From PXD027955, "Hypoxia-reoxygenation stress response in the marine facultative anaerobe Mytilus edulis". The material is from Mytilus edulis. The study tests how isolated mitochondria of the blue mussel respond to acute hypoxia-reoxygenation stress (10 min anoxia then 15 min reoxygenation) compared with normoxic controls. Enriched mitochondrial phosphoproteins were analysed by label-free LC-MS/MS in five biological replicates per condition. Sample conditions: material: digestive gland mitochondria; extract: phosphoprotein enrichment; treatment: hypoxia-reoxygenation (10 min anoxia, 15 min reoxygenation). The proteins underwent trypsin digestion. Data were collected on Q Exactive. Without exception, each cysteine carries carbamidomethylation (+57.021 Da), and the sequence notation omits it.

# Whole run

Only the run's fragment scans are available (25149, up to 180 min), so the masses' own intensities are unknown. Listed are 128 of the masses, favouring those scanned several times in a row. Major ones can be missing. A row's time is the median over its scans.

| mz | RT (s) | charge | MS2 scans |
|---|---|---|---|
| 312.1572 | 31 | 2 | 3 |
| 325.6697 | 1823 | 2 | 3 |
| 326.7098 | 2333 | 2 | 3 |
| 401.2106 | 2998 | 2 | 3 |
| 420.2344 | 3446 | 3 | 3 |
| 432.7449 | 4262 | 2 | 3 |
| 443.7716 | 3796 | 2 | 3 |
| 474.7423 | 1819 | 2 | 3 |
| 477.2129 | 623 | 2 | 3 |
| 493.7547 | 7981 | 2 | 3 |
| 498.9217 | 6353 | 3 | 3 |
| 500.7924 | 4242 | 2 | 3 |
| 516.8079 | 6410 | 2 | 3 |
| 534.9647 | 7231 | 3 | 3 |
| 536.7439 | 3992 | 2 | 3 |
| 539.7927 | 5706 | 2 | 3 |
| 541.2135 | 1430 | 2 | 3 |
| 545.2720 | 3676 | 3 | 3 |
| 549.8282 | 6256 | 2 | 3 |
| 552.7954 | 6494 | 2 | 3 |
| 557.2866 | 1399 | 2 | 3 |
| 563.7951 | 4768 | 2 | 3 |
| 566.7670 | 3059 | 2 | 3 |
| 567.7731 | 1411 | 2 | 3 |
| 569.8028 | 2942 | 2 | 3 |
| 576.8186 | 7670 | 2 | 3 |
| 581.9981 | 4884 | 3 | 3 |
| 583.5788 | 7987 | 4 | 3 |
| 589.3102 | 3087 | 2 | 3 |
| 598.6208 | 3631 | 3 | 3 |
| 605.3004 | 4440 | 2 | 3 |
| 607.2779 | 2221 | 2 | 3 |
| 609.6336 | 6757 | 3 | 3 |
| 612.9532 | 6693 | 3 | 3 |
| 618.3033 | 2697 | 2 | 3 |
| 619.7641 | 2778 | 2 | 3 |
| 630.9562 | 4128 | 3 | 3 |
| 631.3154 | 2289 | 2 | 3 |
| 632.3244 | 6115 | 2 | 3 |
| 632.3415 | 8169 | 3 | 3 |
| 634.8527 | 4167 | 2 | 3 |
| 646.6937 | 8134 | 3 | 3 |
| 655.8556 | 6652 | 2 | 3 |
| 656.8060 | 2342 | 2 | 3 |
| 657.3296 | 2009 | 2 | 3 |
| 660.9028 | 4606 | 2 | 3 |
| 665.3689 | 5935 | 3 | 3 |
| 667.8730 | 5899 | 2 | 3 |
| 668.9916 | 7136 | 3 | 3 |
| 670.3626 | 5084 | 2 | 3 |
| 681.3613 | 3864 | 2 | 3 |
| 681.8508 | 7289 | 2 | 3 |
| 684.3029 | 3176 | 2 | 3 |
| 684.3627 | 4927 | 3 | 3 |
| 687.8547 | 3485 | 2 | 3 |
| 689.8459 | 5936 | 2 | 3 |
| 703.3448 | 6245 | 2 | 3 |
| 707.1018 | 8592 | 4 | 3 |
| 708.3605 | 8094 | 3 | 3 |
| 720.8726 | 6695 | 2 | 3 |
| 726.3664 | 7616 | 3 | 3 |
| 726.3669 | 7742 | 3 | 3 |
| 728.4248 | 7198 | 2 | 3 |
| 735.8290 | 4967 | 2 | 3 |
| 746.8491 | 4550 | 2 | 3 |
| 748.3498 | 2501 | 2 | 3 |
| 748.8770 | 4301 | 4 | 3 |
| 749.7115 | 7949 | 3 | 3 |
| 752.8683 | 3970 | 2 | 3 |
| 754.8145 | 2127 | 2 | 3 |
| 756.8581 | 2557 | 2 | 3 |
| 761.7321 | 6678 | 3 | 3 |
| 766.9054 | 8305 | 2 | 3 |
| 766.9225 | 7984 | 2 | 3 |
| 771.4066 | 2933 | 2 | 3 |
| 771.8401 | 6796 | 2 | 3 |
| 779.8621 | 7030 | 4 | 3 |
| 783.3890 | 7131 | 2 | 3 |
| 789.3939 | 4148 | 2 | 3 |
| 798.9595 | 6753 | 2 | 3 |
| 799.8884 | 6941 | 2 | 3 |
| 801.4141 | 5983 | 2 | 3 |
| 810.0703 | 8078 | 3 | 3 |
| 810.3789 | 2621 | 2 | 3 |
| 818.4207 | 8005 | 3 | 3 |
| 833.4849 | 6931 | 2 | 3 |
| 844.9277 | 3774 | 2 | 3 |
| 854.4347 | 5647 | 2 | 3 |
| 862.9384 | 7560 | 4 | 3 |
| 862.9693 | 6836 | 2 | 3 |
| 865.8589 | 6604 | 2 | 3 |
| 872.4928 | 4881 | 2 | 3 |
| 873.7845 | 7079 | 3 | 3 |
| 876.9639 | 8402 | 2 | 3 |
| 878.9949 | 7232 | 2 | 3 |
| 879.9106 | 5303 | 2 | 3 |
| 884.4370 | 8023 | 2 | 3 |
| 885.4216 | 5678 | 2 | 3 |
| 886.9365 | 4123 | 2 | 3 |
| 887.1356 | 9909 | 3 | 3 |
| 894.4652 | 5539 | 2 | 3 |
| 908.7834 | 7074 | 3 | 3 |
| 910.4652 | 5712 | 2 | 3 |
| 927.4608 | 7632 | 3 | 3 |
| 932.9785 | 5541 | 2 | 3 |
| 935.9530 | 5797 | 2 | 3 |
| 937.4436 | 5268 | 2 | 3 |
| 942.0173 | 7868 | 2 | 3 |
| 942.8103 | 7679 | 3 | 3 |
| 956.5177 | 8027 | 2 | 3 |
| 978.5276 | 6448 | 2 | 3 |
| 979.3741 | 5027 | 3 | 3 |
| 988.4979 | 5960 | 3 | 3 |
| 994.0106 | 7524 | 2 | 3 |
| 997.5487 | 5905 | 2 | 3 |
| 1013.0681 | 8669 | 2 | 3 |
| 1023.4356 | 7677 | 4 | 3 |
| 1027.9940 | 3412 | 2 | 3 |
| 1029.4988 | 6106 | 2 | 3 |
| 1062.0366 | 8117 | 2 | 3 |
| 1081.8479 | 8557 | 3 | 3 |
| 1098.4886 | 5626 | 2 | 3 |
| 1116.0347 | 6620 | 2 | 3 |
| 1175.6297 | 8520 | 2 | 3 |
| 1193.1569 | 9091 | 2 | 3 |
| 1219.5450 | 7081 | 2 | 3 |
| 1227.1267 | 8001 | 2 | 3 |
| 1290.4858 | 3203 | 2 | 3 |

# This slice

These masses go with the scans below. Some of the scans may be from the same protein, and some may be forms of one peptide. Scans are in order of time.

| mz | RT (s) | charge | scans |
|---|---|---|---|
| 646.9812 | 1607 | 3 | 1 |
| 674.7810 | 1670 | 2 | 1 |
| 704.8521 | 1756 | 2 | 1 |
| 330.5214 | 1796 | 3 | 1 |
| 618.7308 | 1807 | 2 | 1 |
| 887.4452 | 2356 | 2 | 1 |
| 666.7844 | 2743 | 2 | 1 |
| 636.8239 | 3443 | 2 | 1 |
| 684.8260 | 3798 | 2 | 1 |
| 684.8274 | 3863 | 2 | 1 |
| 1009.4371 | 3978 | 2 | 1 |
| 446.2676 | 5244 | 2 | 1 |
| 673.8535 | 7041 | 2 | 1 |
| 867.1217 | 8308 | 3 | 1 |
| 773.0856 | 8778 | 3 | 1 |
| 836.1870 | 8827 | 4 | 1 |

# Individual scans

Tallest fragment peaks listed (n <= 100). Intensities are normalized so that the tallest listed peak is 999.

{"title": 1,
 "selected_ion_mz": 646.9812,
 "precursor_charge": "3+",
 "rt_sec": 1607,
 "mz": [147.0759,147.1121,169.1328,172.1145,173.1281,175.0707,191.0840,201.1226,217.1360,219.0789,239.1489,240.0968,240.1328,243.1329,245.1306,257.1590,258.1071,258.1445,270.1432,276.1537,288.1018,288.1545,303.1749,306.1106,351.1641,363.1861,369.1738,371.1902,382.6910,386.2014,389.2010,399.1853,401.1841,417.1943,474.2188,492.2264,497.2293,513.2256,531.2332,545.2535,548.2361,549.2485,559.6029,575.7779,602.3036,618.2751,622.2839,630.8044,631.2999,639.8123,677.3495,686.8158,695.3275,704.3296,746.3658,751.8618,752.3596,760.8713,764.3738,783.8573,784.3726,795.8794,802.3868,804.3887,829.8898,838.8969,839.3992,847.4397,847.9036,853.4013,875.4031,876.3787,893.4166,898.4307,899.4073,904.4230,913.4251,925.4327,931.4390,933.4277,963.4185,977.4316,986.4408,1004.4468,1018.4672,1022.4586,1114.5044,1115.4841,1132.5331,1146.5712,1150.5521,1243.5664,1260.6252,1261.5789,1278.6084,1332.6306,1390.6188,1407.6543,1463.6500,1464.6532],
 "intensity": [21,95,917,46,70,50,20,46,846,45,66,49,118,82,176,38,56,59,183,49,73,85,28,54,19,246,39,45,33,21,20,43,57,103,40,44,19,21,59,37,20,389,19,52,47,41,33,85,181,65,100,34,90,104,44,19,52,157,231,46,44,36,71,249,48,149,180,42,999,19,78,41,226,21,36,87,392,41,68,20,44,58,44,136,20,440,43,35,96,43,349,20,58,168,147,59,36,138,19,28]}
Suggested sequence: IMSSLEQKEESKGESEK
Posterior probability: 99%
Other candidates: nothing close
Labelled peaks: int. SS-CO at 147.0759, y1 at 147.1121, int. SL-CO at 173.1281, int. SS at 175.0707, int. MS-CO at 191.0840, int. SL at 201.1226, a2 at 217.1360, int. MS at 219.0789, int. EQ-H2O at 240.0968, int. LE at 243.1329, b2 at 245.1306, int. QK at 257.1590, int. EQ at 258.1071, y2-H2O at 258.1445, int. SSL-H2O at 270.1432, y2 at 276.1537, int. MSS-H2O at 288.1018, int. SSL at 288.1545, int. MSS at 306.1106, y3 at 363.1861, int. LEQ at 371.1902, y7++ at 382.6910, int. EQK at 386.2014, b4-H2O at 401.1841, int. SSLE at 417.1943, y4-H2O at 474.2188, y4 at 492.2264, y5-H2O at 531.2332, y5 at 549.2485, y10++ at 575.7779, y11-H2O++ at 630.8044, y11-NH3++ at 631.2999, y11++ at 639.8123, y6 at 677.3495, y12-H2O++ at 695.3275, y12++ at 704.3296, y7-H2O at 746.3658, y13-H2O++ at 751.8618, y13-NH3++ at 752.3596, y13++ at 760.8713, y7 at 764.3738, y14-NH3++ at 795.8794, y14++ at 804.3887, y15-H2O++ at 838.8969, y15-H2O++ iso1 at 839.3992, y15++ at 847.9036, y8-H2O at 875.4031, y8 at 893.4166, y16-H2O++ at 904.4230, y16++ at 913.4251, y9-H2O at 1004.4468, y9 at 1022.4586, y10-H2O at 1132.5331, y10 at 1150.5521, y11-NH3 at 1261.5789, y11 at 1278.6084, y12-NH3 at 1390.6188, y12 at 1407.6543

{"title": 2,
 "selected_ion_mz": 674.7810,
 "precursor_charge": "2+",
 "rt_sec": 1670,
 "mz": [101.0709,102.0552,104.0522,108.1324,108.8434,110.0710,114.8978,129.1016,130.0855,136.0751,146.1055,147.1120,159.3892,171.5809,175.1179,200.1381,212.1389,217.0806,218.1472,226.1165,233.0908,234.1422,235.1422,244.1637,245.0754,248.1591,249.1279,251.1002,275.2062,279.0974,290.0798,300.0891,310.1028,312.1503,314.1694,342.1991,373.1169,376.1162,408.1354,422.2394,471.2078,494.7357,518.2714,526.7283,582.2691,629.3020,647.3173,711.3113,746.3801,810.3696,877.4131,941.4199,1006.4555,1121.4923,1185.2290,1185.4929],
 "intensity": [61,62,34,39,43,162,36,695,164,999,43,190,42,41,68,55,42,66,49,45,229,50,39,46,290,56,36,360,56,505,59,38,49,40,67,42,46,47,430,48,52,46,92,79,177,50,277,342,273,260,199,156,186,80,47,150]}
Suggested sequence: YDEMVECM[+15.9949]KK
Posterior probability: 99%
Other candidates: nothing close
Labelled peaks: imm(E) at 102.0552, imm(M) at 104.0522, y1-H2O at 129.1016, y1-NH3 at 130.0855, imm(Y) at 136.0751, y1 at 147.1120, int. DE-CO at 217.0806, int. DE at 245.0754, a2 at 251.1002, y2 at 275.2062, b2 at 279.0974, int. EC at 290.0798, int. DEM at 376.1162, b3 at 408.1354, y3 at 422.2394, y7++ at 471.2078, y4-CH4SO at 518.2714, y8-H2O++ at 526.7283, y4 at 582.2691, y5-CH4SO at 647.3173, y5 at 711.3113, y6-CH4SO at 746.3801, y6 at 810.3696, y7 at 941.4199, y8-CH4SO at 1006.4555, y9-CH4SO at 1121.4923, y9 at 1185.4929

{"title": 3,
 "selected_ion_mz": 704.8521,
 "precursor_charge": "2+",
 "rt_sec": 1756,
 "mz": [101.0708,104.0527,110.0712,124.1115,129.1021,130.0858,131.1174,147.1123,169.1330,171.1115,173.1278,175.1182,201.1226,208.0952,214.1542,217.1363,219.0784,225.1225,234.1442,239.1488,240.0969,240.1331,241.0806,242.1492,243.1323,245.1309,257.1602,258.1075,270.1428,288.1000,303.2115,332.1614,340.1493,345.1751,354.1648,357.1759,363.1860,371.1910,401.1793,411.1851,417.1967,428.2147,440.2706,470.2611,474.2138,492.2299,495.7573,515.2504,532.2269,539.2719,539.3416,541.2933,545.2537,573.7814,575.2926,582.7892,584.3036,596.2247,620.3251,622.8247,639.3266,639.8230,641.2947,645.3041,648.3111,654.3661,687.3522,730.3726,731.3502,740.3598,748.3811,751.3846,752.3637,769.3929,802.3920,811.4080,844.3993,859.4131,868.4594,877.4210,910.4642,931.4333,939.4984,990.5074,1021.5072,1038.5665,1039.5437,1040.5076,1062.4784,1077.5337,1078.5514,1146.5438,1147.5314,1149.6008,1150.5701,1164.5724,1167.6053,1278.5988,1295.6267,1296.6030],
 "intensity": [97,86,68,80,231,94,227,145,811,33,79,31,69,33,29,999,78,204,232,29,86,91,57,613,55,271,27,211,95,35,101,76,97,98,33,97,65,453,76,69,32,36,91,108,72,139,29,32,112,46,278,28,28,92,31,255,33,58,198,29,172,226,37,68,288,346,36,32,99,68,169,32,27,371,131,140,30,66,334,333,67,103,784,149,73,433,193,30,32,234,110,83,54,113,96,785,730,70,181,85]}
Relative to scan 1, the neutral mass is about 530.23 Da lighter. Recurring here: that scan's b2 and y1. Shifted by that mass: that scan's y7 to 234.1442 (y2 here), y8 to 363.1860 (y3 here), y9 to 492.2299 (y4 here), y10 to 620.3251 (y5 here), y11 to 748.3811 (y6 here).
Suggested sequence: IMSSLEQKEESK
Posterior probability: 99%
Other candidates: nothing close
Labelled peaks: imm(Q) at 101.0708, imm(M) at 104.0527, y1-H2O at 129.1021, y1-NH3 at 130.0858, y1 at 147.1123, a2 at 217.1363, y2 at 234.1442, b2 at 245.1309, b3 at 332.1614, y3-H2O at 345.1751, y3 at 363.1860, int. LEQ at 371.1910, int. SSLE at 417.1967, y4-H2O at 474.2138, y4 at 492.2299, y8++ at 495.7573, b9-NH3++ at 515.2504, y9++ at 539.2719, y10-H2O++ at 573.7814, y10++ at 582.7892, y5 at 620.3251, y11++ at 648.3111, y6-H2O at 730.3726, y6-NH3 at 731.3502, y6 at 748.3811, y7-H2O at 859.4131, y7 at 877.4210, y8 at 990.5074, y9 at 1077.5337, y10 at 1164.5724

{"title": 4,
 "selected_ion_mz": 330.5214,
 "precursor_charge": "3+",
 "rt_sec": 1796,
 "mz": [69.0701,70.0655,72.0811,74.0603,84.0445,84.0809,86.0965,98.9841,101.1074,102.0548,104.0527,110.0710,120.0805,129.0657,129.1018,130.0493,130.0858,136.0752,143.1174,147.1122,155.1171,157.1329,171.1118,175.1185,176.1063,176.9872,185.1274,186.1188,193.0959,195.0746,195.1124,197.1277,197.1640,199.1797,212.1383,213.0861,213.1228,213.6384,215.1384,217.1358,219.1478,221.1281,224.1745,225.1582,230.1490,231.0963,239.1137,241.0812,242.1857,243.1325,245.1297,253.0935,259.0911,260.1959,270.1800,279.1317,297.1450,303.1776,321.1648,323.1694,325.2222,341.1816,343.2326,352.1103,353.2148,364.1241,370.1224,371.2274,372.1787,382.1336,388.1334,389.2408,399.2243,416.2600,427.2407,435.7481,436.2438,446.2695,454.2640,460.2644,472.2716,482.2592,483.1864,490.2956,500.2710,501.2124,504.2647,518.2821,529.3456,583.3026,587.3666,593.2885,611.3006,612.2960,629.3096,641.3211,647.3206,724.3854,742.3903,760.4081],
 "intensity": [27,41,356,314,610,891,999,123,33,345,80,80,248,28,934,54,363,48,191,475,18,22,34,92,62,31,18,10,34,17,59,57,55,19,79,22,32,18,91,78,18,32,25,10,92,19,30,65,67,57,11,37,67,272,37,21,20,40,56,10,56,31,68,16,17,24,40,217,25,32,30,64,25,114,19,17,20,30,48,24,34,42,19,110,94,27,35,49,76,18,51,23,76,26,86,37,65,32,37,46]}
Suggested sequence: TKIEEELK
Posterior probability: 99%
Other candidates: nothing close
Labelled peaks: y1++ at 74.0603, imm(E-H2O) at 84.0445, imm(K-NH3) at 84.0809, imm(L/I) at 86.0965, imm(K) at 101.1074, imm(E) at 102.0548, y1-H2O at 129.1018, y1-NH3 at 130.0858, y1 at 147.1122, y3-H2O++ at 186.1188, b2-H2O at 212.1383, b2-NH3 at 213.1228, b2 at 230.1490, y2-H2O at 242.1857, y2 at 260.1959, b3-H2O at 325.2222, b3 at 343.2326, int. EEE-H2O at 370.1224, y3-H2O at 371.2274, int. EEE at 388.1334, y3 at 389.2408, y7-H2O++ at 435.7481, y7-NH3++ at 436.2438, b4-H2O at 454.2640, b4 at 472.2716, y4-H2O at 500.2710, y4 at 518.2821, b5-H2O at 583.3026, y5-H2O at 629.3096, y5 at 647.3206, y6-H2O at 742.3903, y6 at 760.4081

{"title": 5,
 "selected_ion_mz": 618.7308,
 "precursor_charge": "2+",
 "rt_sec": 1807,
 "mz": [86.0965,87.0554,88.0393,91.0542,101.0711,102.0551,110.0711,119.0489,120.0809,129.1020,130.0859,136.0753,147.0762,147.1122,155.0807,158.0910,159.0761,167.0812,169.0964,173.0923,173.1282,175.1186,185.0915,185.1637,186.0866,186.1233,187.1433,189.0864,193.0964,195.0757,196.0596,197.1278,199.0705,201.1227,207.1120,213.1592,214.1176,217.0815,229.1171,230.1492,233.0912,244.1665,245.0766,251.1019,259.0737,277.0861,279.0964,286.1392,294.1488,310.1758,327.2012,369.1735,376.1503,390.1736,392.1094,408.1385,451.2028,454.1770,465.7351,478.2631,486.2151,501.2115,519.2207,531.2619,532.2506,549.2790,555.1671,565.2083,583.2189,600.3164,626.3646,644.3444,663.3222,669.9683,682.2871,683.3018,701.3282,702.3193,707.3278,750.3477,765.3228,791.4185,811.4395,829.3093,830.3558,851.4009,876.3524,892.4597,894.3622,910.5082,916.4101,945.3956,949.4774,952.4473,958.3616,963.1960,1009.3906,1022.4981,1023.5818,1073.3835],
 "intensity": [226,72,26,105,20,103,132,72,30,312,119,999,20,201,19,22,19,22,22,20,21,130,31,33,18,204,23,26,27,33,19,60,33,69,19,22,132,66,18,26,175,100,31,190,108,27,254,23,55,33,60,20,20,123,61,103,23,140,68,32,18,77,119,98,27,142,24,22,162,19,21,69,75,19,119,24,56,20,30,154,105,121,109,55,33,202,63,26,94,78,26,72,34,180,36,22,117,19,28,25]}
Against scan 2, the neutral mass is about 112.10 Da lighter. The peaks in common include that scan's b2, b3 and y1. Moved by the same mass: scan 2's y9 to 1073.3835 (y8 here).
Suggested sequence: YDEM[+15.9949]VECM[+15.9949]K
Posterior probability: 99%
Other candidates: nothing close
Labelled peaks: imm(D) at 88.0393, imm(E) at 102.0551, y1-H2O at 129.1020, y1-NH3 at 130.0859, imm(Y) at 136.0753, y1 at 147.1122, y2-CH4SO at 230.1492, a2 at 251.1019, b2 at 279.0964, y2 at 294.1488, int. EM[+15.9949]V at 376.1503, int. DEM[+15.9949] at 392.1094, b3 at 408.1385, y3 at 454.1770, y4-CH4SO at 519.2207, y4-H2O at 565.2083, y4 at 583.2189, y5 at 682.2871, y6-CH4SO at 765.3228, y7-CH4SO at 894.3622, y7 at 958.3616, y8-CH4SO at 1009.3906, y8 at 1073.3835

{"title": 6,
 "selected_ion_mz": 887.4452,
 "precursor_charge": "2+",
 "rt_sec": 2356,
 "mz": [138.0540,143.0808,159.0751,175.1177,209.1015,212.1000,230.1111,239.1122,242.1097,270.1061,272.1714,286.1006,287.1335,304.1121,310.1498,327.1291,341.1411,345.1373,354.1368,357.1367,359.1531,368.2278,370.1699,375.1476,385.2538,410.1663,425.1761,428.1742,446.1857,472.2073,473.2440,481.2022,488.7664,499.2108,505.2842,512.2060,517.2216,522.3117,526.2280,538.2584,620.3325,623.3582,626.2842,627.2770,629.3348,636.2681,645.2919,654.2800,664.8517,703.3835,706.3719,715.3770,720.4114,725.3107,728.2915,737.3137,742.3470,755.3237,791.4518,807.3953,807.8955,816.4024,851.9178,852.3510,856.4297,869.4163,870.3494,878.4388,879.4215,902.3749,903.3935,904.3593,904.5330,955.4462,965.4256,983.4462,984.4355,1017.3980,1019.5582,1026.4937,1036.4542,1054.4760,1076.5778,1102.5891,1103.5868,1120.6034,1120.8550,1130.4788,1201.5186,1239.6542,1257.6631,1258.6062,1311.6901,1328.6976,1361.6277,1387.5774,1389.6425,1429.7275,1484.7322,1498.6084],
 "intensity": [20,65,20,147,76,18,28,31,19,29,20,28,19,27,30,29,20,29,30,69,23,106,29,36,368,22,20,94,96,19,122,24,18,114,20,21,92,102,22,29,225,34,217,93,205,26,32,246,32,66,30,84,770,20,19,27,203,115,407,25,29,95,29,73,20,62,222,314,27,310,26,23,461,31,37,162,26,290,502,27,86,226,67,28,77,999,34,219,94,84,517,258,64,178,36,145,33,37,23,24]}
Suggested sequence: AASDTAHTDLAPTHPIR
Posterior probability: 99%
Other candidates: nothing close
Labelled peaks: b2 at 143.0808, int. AS at 159.0751, y1 at 175.1177, int. AH at 209.1015, b3-H2O at 212.1000, b3 at 230.1111, int. HT at 239.1122, int. SDT-H2O at 286.1006, int. SDT at 304.1121, int. TAH at 310.1498, b4-H2O at 327.1291, b4 at 345.1373, int. HTD at 354.1368, y3-NH3 at 368.2278, int. ASDT at 375.1476, y3 at 385.2538, int. DTAH at 425.1761, b5-H2O at 428.1742, b5 at 446.1857, b6-H2O at 499.2108, y4-NH3 at 505.2842, b6 at 517.2216, y4 at 522.3117, y11-H2O++ at 620.3325, y5 at 623.3582, a7 at 626.2842, y11++ at 629.3348, b7-H2O at 636.2681, b7 at 654.2800, y12++ at 664.8517, y6-NH3 at 703.3835, y13-H2O++ at 706.3719, y13++ at 715.3770, y6 at 720.4114, b8-H2O at 737.3137, b8 at 755.3237, y7 at 791.4518, y15-H2O++ at 807.3953, y15-NH3++ at 807.8955, y15++ at 816.4024, y16++ at 851.9178, b9-H2O at 852.3510, b9 at 870.3494, p-H2O++ at 878.4388, y8 at 904.5330, b10-H2O at 965.4256, y9 at 1019.5582, b11-H2O at 1036.4542, b11 at 1054.4760, y10-H2O at 1102.5891, y10-NH3 at 1103.5868, y10 at 1120.6034, y11-H2O at 1239.6542, y11 at 1257.6631, y12 at 1328.6976, a14 at 1361.6277, b14 at 1389.6425

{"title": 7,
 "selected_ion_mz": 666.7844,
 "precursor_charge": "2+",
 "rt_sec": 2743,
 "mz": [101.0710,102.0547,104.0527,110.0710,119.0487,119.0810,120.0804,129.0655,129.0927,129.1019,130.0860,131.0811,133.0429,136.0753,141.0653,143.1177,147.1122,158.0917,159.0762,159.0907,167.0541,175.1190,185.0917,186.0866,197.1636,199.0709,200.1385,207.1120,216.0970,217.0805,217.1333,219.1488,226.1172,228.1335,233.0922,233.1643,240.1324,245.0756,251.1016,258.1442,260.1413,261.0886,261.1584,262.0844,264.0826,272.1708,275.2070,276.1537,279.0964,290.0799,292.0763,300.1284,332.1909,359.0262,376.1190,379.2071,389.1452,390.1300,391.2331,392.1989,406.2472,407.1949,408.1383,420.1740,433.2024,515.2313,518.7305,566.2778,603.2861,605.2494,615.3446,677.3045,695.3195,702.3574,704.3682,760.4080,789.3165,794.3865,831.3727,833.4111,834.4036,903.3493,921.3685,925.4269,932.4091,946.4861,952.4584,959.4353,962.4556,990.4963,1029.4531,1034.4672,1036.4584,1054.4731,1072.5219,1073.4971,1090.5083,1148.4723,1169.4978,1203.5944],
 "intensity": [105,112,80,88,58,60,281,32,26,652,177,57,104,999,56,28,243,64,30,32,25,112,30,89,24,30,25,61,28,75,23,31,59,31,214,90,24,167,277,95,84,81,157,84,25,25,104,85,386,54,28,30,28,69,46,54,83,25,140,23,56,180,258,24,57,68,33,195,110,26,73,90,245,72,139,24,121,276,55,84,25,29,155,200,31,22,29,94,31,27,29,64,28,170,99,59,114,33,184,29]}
Against scan 2, this peptide measures about 15.99 Da lighter. The peaks in common include scan 2's b2, b3, y1 and y2. Moved by the same mass: scan 2's y3 to 406.2472, y4 to 566.2778, y5 to 695.3195, y6 to 794.3865, y7 to 925.4269.
Suggested sequence: YDEMVECMKK
Posterior probability: 99%
Other candidates: nothing close
Labelled peaks: imm(E) at 102.0547, imm(M) at 104.0527, y1-H2O at 129.1019, y1-NH3 at 130.0860, imm(C(cam)) at 133.0429, imm(Y) at 136.0753, y1 at 147.1122, int. DE-CO at 217.0805, int. DE at 245.0756, a2 at 251.1016, int. MK at 260.1413, b2-H2O at 261.0886, int. EC-CO at 262.0844, int. CM-CO at 264.0826, y2 at 275.2070, b2 at 279.0964, int. EC at 290.0799, int. CM at 292.0763, int. DEM at 376.1190, int. VEC at 389.1452, b3-H2O at 390.1300, y3 at 406.2472, b3 at 408.1383, int. CMK at 420.1740, y8-H2O++ at 518.7305, y4 at 566.2778, y5-H2O at 677.3045, y5 at 695.3195, y6 at 794.3865, y7 at 925.4269, y8-H2O at 1036.4584, y8 at 1054.4731, y9 at 1169.4978

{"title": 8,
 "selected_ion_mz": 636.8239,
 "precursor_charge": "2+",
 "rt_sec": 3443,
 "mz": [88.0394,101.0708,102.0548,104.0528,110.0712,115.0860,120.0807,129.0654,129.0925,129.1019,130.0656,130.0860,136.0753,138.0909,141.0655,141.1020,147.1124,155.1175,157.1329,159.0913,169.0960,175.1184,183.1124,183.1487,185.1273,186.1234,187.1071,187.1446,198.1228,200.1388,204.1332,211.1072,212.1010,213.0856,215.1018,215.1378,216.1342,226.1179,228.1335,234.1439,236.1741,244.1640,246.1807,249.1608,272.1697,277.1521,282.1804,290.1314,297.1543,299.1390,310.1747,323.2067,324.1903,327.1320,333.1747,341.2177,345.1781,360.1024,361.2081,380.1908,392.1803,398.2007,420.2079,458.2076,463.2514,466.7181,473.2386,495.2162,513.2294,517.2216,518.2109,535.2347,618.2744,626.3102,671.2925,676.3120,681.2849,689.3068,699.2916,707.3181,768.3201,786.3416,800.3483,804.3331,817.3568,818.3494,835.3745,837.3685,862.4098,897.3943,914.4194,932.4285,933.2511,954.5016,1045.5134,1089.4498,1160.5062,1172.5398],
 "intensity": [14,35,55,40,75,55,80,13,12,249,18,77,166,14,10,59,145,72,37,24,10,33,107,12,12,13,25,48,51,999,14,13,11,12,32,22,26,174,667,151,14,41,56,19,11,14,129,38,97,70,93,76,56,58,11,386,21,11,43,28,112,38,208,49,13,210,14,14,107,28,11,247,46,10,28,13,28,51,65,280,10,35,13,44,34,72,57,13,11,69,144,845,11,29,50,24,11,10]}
Suggested sequence: NLIPQATN[+0.9840]GESK
Posterior probability: 99%
Other candidates: nothing close
Labelled peaks: imm(Q) at 101.0708, imm(E) at 102.0548, y1-H2O at 129.1019, y1-NH3 at 130.0860, y1 at 147.1124, int. PQ-CO at 198.1228, a2 at 200.1388, b2-NH3 at 211.1072, y2-H2O at 216.1342, int. PQ at 226.1179, b2 at 228.1335, y2 at 234.1439, int. PQA at 297.1543, b3-H2O at 323.2067, b3-NH3 at 324.1903, b3 at 341.2177, y3-H2O at 345.1781, int. PQAT at 398.2007, y4 at 420.2079, y9-NH3++ at 458.2076, y9++ at 466.7181, int. PQATN[+0.9840] at 513.2294, y5-H2O at 517.2216, y5-NH3 at 518.2109, y5 at 535.2347, y6-H2O at 618.2744, y7-H2O at 689.3068, y7 at 707.3181, y8-NH3 at 818.3494, y8 at 835.3745, y9-H2O at 914.4194, y9 at 932.4285, y10 at 1045.5134

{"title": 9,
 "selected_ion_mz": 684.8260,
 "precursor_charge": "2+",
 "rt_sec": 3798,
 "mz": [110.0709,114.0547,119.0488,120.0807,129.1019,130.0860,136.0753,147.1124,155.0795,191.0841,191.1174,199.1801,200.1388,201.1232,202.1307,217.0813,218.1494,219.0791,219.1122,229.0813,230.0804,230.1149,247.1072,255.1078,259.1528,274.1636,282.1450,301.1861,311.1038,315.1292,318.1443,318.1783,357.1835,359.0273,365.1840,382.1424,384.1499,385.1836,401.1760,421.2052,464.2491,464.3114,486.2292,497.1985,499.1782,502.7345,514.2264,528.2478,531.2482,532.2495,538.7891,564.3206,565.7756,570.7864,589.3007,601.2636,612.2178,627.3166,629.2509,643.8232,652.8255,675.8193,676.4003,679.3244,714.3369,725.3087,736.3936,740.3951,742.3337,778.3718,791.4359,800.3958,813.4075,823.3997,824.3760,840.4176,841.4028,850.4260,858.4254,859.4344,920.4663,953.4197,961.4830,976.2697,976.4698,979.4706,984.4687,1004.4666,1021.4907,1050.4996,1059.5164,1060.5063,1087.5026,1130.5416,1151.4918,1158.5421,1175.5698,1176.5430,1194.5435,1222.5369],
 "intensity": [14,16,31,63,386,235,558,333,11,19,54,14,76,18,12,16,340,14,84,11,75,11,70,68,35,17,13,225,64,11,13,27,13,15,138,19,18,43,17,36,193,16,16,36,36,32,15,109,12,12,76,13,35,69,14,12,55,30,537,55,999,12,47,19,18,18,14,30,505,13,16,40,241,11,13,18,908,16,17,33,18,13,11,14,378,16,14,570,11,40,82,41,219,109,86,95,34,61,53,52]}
Suggested sequence: [+42.0106]-ADREDLVYM[+15.9949]AK
Posterior probability: 99%
Other candidates: nothing close
Labelled peaks: b1 at 114.0547, y1-H2O at 129.1019, y1-NH3 at 130.0860, imm(Y) at 136.0753, y1 at 147.1124, int. M[+15.9949]A-CO at 191.0841, y2-H2O at 200.1388, y2-NH3 at 201.1232, y2 at 218.1494, int. M[+15.9949]A at 219.0791, b2 at 229.0813, y3-CH4SO at 301.1861, int. YM[+15.9949] at 311.1038, b5++ at 315.1292, a3 at 357.1835, y3 at 365.1840, int. YM[+15.9949]A at 382.1424, b3 at 385.1836, int. DRE at 401.1760, b7++ at 421.2052, y4-CH4SO at 464.2491, a4 at 486.2292, b4-NH3 at 497.1985, b8++ at 502.7345, b4 at 514.2264, y4 at 528.2478, y9-CH4SO++ at 538.7891, y9++ at 570.7864, y5 at 627.3166, b5 at 629.2509, p-CH4SO++ at 652.8255, p-H2O++ at 675.8193, y6-CH4SO at 676.4003, a6 at 714.3369, b6-NH3 at 725.3087, y6 at 740.3951, b6 at 742.3337, a7 at 813.4075, b7-H2O at 823.3997, b7-NH3 at 824.3760, b7 at 841.4028, y8-CH4SO at 920.4663, a8 at 976.4698, y8 at 984.4687, b8 at 1004.4666, b9-CH4SO at 1087.5026, b9 at 1151.4918, b10-CH4SO at 1158.5421, a10 at 1194.5435, b10 at 1222.5369

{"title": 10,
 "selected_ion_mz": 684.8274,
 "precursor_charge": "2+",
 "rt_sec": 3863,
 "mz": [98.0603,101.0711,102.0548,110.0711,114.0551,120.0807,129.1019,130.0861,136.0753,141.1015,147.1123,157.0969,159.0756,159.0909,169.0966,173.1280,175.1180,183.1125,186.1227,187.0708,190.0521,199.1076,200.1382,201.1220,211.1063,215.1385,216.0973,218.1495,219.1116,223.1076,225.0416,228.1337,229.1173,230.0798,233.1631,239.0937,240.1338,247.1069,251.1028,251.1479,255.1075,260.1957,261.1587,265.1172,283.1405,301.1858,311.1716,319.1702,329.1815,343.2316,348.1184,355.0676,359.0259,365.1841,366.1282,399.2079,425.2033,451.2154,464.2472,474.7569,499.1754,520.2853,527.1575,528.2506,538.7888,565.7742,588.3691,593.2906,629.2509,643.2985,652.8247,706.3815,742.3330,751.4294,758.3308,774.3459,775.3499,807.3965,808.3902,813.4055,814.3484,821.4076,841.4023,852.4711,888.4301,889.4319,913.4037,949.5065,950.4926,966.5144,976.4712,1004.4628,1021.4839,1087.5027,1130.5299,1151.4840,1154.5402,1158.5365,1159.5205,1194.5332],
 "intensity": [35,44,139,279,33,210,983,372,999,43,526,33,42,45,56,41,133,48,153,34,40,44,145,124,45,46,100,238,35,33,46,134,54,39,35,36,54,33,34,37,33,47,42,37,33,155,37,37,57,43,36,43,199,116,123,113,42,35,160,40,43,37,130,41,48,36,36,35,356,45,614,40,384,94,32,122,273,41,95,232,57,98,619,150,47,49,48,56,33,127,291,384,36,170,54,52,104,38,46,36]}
Same precursor as scan 9. Shared peaks include that scan's b5, b6, b7, b8, y1, y2, y3 and y4.
Suggested sequence: [+42.0106]-ADREDLVYM[+15.9949]AK
Posterior probability: 99%
Other candidates: nothing close
Labelled peaks: imm(E) at 102.0548, b1 at 114.0551, y1-H2O at 129.1019, y1-NH3 at 130.0861, imm(Y) at 136.0753, y1 at 147.1123, y2-H2O at 200.1382, y2-NH3 at 201.1220, y2 at 218.1495, y3-CH4SO at 301.1858, y3 at 365.1841, y4-CH4SO at 464.2472, y4 at 528.2506, b5 at 629.2509, p-CH4SO++ at 652.8247, b6 at 742.3330, a7 at 813.4055, b7 at 841.4023, a8 at 976.4712, b8 at 1004.4628, b9-CH4SO at 1087.5027, b10-CH4SO at 1158.5365

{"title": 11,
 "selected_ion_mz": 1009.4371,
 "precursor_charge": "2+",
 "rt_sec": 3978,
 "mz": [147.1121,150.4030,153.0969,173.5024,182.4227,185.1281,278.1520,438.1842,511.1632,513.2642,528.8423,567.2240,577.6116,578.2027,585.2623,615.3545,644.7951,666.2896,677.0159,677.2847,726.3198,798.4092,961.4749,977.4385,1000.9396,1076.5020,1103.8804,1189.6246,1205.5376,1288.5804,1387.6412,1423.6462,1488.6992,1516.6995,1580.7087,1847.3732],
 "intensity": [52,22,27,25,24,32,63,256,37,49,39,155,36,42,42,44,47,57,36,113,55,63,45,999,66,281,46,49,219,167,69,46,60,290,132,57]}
Suggested sequence: LAEQAERYDEM[+15.9949]VECMK
Posterior probability: 99%
Other candidates: nothing close
Labelled peaks: y1 at 147.1121, b2 at 185.1281, y2 at 278.1520, y3 at 438.1842, b5 at 513.2642, y4 at 567.2240, y5 at 666.2896, b12++ at 726.3198, b7 at 798.4092, b8 at 961.4749, p-CH4SO++ at 977.4385, b9 at 1076.5020, b10 at 1205.5376, b11-CH4SO at 1288.5804, b12-CH4SO at 1387.6412, b13 at 1580.7087

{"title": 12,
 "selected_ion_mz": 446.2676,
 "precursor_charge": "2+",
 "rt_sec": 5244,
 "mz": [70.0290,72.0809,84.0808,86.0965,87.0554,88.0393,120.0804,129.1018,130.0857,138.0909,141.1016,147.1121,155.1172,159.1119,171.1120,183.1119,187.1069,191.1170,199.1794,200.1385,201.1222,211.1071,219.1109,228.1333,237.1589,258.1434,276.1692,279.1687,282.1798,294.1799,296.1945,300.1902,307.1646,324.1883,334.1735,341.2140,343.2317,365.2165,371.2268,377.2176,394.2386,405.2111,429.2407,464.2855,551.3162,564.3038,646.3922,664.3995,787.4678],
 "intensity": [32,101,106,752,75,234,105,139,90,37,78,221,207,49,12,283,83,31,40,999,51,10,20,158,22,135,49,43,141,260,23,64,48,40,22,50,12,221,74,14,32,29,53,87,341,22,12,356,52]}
Suggested sequence: NLLSVAFK
Posterior probability: 99%
Other candidates: nothing close
Labelled peaks: imm(V) at 72.0809, imm(K-NH3) at 84.0808, imm(L/I) at 86.0965, a1 at 87.0554, imm(F) at 120.0804, y1-H2O at 129.1018, y1-NH3 at 130.0857, y1 at 147.1121, int. SV-CO at 159.1119, int. VA at 171.1120, int. LS-H2O at 183.1119, int. SV at 187.1069, int. AF-CO at 191.1170, a2 at 200.1385, int. LS at 201.1222, b2-NH3 at 211.1071, int. AF at 219.1109, b2 at 228.1333, int. SVA at 258.1434, y2-H2O at 276.1692, int. LSV-H2O at 282.1798, y2 at 294.1799, int. LSV at 300.1902, b3-NH3 at 324.1883, b3 at 341.2140, y3 at 365.2165, int. LSVA at 371.2268, int. SVAF at 405.2111, y4 at 464.2855, y5 at 551.3162, y6-H2O at 646.3922, y6 at 664.3995

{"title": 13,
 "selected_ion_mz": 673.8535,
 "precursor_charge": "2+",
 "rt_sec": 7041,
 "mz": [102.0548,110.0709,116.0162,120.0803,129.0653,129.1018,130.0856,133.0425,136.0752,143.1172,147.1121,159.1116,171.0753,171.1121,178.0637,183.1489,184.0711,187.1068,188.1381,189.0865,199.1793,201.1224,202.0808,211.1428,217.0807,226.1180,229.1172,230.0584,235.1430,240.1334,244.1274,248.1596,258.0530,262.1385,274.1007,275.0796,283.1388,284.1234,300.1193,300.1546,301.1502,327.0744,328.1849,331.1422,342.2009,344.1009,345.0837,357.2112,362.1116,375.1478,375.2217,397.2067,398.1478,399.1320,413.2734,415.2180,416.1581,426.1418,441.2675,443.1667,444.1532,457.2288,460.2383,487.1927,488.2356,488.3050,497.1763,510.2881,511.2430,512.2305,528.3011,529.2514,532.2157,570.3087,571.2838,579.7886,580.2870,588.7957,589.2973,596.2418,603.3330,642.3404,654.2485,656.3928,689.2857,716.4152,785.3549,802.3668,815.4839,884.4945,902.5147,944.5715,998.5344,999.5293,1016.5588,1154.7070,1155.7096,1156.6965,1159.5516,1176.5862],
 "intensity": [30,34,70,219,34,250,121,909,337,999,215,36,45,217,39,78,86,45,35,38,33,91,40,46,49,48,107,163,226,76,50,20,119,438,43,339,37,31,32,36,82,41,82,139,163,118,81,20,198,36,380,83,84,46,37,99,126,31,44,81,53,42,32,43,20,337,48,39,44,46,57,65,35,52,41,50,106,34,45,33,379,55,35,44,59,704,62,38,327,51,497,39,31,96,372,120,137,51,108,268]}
Suggested sequence: GICNSVLDILDK
Posterior probability: 99%
Other candidates: nothing close
Labelled peaks: y1-H2O at 129.1018, y1-NH3 at 130.0856, imm(C(cam)) at 133.0425, a2 at 143.1172, y1 at 147.1121, int. SV-CO at 159.1116, b2 at 171.1121, int. NS-H2O at 184.0711, int. SV at 187.1068, int. LD-CO at 201.1224, int. NS at 202.0808, int. LD at 229.1172, y2-H2O at 244.1274, y2 at 262.1385, int. CN at 275.0796, int. NSV-H2O at 283.1388, int. NSV at 301.1502, int. VLD at 328.1849, b3 at 331.1422, int. LDI at 342.2009, int. CNS-H2O at 344.1009, y3-H2O at 357.2112, int. CNS at 362.1116, y3 at 375.2217, int. SVLD at 415.2180, int. VLDI at 441.2675, int. DILD at 457.2288, y4 at 488.3050, b5 at 532.2157, y10-H2O++ at 579.7886, y10-NH3++ at 580.2870, y10++ at 588.7957, y10++ iso1 at 589.2973, y5 at 603.3330, y6 at 716.4152, y7 at 815.4839, y8 at 902.5147, y9-NH3 at 999.5293, y9 at 1016.5588, y10-NH3 at 1159.5516, y10 at 1176.5862

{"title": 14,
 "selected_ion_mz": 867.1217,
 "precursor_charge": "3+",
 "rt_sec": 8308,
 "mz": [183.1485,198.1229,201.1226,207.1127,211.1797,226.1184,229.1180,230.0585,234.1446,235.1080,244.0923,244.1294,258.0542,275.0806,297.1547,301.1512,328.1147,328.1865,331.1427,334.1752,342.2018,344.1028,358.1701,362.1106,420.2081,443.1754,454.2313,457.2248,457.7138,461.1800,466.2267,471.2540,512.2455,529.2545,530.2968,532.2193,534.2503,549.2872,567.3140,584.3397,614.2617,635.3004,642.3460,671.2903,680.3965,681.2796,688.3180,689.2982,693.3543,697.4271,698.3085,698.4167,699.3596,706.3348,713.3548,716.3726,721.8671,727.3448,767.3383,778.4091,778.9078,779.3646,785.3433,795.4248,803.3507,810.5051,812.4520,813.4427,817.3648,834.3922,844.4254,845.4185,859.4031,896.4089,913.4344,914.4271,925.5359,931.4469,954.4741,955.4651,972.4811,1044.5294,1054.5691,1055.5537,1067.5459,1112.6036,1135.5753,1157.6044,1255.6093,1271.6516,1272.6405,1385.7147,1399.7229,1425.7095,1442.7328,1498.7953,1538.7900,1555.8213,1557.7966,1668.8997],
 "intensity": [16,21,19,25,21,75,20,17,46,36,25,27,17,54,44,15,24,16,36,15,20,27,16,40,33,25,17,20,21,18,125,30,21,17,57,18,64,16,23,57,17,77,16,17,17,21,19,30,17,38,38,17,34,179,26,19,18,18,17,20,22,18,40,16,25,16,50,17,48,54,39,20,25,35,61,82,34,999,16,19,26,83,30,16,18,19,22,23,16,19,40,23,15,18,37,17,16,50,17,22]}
Suggested sequence: GICNSVLDILDKNLIPQATNGESK
Posterior probability: 99%
Other candidates: nothing close
Labelled peaks: int. PQ-CO at 198.1229, int. LD-CO at 201.1226, int. PQ at 226.1184, int. LD at 229.1180, y2 at 234.1446, int. DK at 244.1294, int. CN at 275.0806, int. PQA at 297.1547, int. NSV at 301.1512, int. VLD at 328.1865, b3 at 331.1427, int. LDI at 342.2018, int. CNS-H2O at 344.1028, int. DKN at 358.1701, int. CNS at 362.1106, y4 at 420.2081, y9-H2O++ at 457.2248, y9-NH3++ at 457.7138, int. CNSV at 461.1800, y9++ at 466.2267, int. LDKN at 471.2540, int. PQATN at 512.2455, b5 at 532.2193, y5 at 534.2503, b6-NH3 at 614.2617, y6 at 635.3004, y7-H2O at 688.3180, y7 at 706.3348, b13-NH3++ at 713.3548, b13++ at 721.8671, b7-NH3 at 727.3448, b14++ at 778.4091, b14++ iso1 at 778.9078, y8-NH3 at 817.3648, y8 at 834.3922, b8 at 859.4031, y9-H2O at 913.4344, y9-NH3 at 914.4271, y9 at 931.4469, b9-H2O at 954.4741, b9 at 972.4811, y10 at 1044.5294, b10-H2O at 1067.5459, y11 at 1157.6044, y12 at 1271.6516, b13-NH3 at 1425.7095, b13 at 1442.7328, b14-NH3 at 1538.7900, b14 at 1555.8213, b15 at 1668.8997

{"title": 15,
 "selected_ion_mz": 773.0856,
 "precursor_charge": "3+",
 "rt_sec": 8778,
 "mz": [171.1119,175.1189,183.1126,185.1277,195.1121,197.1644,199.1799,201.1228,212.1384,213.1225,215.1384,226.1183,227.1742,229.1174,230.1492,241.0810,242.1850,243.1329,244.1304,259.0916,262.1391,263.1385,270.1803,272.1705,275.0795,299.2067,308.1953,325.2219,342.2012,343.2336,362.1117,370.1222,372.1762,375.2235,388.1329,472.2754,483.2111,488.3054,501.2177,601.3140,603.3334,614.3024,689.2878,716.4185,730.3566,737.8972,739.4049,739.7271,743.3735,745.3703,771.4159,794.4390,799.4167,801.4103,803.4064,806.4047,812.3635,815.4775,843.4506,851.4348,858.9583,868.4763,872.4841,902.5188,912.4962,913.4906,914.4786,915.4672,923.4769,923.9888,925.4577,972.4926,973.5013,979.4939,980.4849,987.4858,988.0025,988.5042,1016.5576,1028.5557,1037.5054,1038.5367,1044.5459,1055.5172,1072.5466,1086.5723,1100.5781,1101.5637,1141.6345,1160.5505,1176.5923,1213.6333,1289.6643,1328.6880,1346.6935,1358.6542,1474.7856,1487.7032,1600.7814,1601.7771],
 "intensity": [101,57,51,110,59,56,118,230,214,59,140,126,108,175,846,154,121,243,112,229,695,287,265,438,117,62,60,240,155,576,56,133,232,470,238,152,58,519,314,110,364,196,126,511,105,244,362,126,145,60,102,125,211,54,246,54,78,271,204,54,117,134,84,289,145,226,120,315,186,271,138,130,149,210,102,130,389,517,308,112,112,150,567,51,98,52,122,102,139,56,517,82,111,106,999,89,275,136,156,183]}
Relative to scan 13, the neutral mass is about 970.54 Da heavier. The peaks in common include that scan's y3, y4, y5, y6, y7, y8, y9 and y10. Shifted by that mass: that scan's b2 to 1141.6345 (b10 here).
Suggested sequence: TKIEEELKGICNSVLDILDK
Posterior probability: 99%
Other candidates: nothing close
Labelled peaks: int. GI at 171.1119, int. IL-CO at 199.1799, int. LD-CO at 201.1228, b2-H2O at 212.1384, b2-NH3 at 213.1225, int. IE-CO at 215.1384, int. IL at 227.1742, int. LD at 229.1174, b2 at 230.1492, int. EE-H2O at 241.0810, int. KI at 242.1850, int. IE at 243.1329, y2-H2O at 244.1304, int. EE at 259.0916, y2 at 262.1391, int. CN at 275.0795, int. LKG at 299.2067, b3-H2O at 325.2219, int. LDI at 342.2012, b3 at 343.2336, int. CNS at 362.1117, int. EEE-H2O at 370.1222, int. IEE at 372.1762, y3 at 375.2235, int. EEE at 388.1329, b4 at 472.2754, y4 at 488.3054, int. IEEE at 501.2177, b5 at 601.3140, y5 at 603.3334, y6 at 716.4185, b6 at 730.3566, y13++ at 737.8972, b13-NH3++ at 743.3735, y14++ at 794.4390, b14++ at 801.4103, y7 at 815.4775, b7 at 843.4506, y15++ at 858.9583, y8 at 902.5188, y16-H2O++ at 914.4786, b16++ at 915.4672, y16++ at 923.4769, y17-NH3++ at 979.4939, y17++ at 988.0025, y17++ iso1 at 988.5042, y9 at 1016.5576, b9 at 1028.5557, y18++ at 1044.5459, b10 at 1141.6345, y10 at 1176.5923, y11 at 1289.6643, y12-H2O at 1328.6880, y12 at 1346.6935, y13 at 1474.7856

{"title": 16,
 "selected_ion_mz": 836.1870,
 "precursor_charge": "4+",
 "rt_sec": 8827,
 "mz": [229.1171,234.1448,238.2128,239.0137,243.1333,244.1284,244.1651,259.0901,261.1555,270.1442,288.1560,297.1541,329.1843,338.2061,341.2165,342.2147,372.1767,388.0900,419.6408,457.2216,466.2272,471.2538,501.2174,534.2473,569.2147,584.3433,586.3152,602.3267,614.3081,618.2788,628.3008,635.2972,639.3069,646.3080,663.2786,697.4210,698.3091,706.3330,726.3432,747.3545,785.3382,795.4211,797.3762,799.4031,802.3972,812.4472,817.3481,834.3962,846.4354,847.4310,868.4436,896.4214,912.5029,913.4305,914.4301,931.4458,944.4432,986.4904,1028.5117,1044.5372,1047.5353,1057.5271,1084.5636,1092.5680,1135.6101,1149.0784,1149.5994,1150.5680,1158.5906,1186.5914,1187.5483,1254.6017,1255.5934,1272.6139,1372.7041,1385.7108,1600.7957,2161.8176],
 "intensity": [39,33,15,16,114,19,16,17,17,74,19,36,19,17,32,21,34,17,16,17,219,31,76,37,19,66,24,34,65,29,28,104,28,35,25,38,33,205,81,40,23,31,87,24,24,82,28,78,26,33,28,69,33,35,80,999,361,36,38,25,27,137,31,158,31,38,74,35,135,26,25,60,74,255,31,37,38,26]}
Suggested sequence: IEEELKGICNSVLDILDKNLIPQATNGESK as its M+1 isotope
Posterior probability: 55%
Other candidates: IEEELKGICNSVLDILDKN[+0.9840]LIPQATNGESK (40%)
Labelled peaks (best match): int. LD at 229.1171, y2 at 234.1448, b2 at 243.1333, int. DK at 244.1284, int. EE at 259.0901, int. PQA at 297.1541, int. NLI at 341.2165, b3 at 372.1767, y9-H2O++ at 457.2216, y9++ at 466.2272, int. LDKN at 471.2538, b4 at 501.2174, y5 at 534.2473, b5 at 614.3081, y6-NH3 at 618.2788, b11-H2O++ at 628.3008, y6 at 635.2972, y7 at 706.3330, y8 at 834.3962, b8 at 912.5029, y9-H2O at 913.4305, y9-NH3 at 914.4301, y9 at 931.4458, y10 at 1044.5372, b19++ at 1092.5680, b10 at 1186.5914, b11-H2O at 1255.5934, b12 at 1372.7041, b14 at 1600.7957

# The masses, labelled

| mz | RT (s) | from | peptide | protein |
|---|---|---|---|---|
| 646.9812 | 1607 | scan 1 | IMSSLEQKEESKGESEK | 14-3-3 protein epsilon (A0A8S3UF93) |
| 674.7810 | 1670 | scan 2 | YDEMVECM[+15.9949]KK | 14-3-3 protein epsilon (A0A8S3UF93) |
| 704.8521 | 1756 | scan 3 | IMSSLEQKEESK | 14-3-3 protein epsilon (A0A8S3UF93) |
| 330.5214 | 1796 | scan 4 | TKIEEELK | 14-3-3 protein epsilon (A0A8S3UF93) |
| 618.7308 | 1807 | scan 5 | YDEM[+15.9949]VECM[+15.9949]K | 14-3-3 protein epsilon (A0A8S3UF93) |
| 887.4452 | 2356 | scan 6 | AASDTAHTDLAPTHPIR | 14-3-3 protein epsilon (A0A8S3UF93) |
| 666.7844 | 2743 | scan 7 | YDEMVECMKK | 14-3-3 protein epsilon (A0A8S3UF93) |
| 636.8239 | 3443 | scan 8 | NLIPQATN[+0.9840]GESK | 14-3-3 protein epsilon (A0A8S3UF93) |
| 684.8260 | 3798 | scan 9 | [+42.0106]-ADREDLVYM[+15.9949]AK | 14-3-3 protein epsilon (A0A8S3UF93) |
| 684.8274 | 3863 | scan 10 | [+42.0106]-ADREDLVYM[+15.9949]AK | 14-3-3 protein epsilon (A0A8S3UF93) |
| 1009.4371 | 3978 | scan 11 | LAEQAERYDEM[+15.9949]VECMK | 14-3-3 protein epsilon (A0A8S3UF93) |
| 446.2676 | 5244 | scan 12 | NLLSVAFK | 14-3-3 protein epsilon (A0A8S3UF93) |
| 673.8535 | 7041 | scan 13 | GICNSVLDILDK | 14-3-3 protein epsilon (A0A8S3UF93) |
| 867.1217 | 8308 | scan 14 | GICNSVLDILDKNLIPQATNGESK | 14-3-3 protein epsilon (A0A8S3UF93) |
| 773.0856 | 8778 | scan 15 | TKIEEELKGICNSVLDILDK | 14-3-3 protein epsilon (A0A8S3UF93) |
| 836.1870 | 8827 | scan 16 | IEEELKGICNSVLDILDKNLIPQATNGESK as its M+1 isotope (uncertain) | 14-3-3 protein epsilon (A0A8S3UF93) |

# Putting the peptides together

- Scans 1, 2, 3, 4, 5, 6, 7, 8, 9, 10, 11, 12, 13, 14, 15 and 16: 14 peptides of 14-3-3 protein epsilon (MEDL_53474, A0A8S3UF93). These scans cover residues 2-29, 43-50, 62-78, 87-118 and 154-170 of its 256 residues.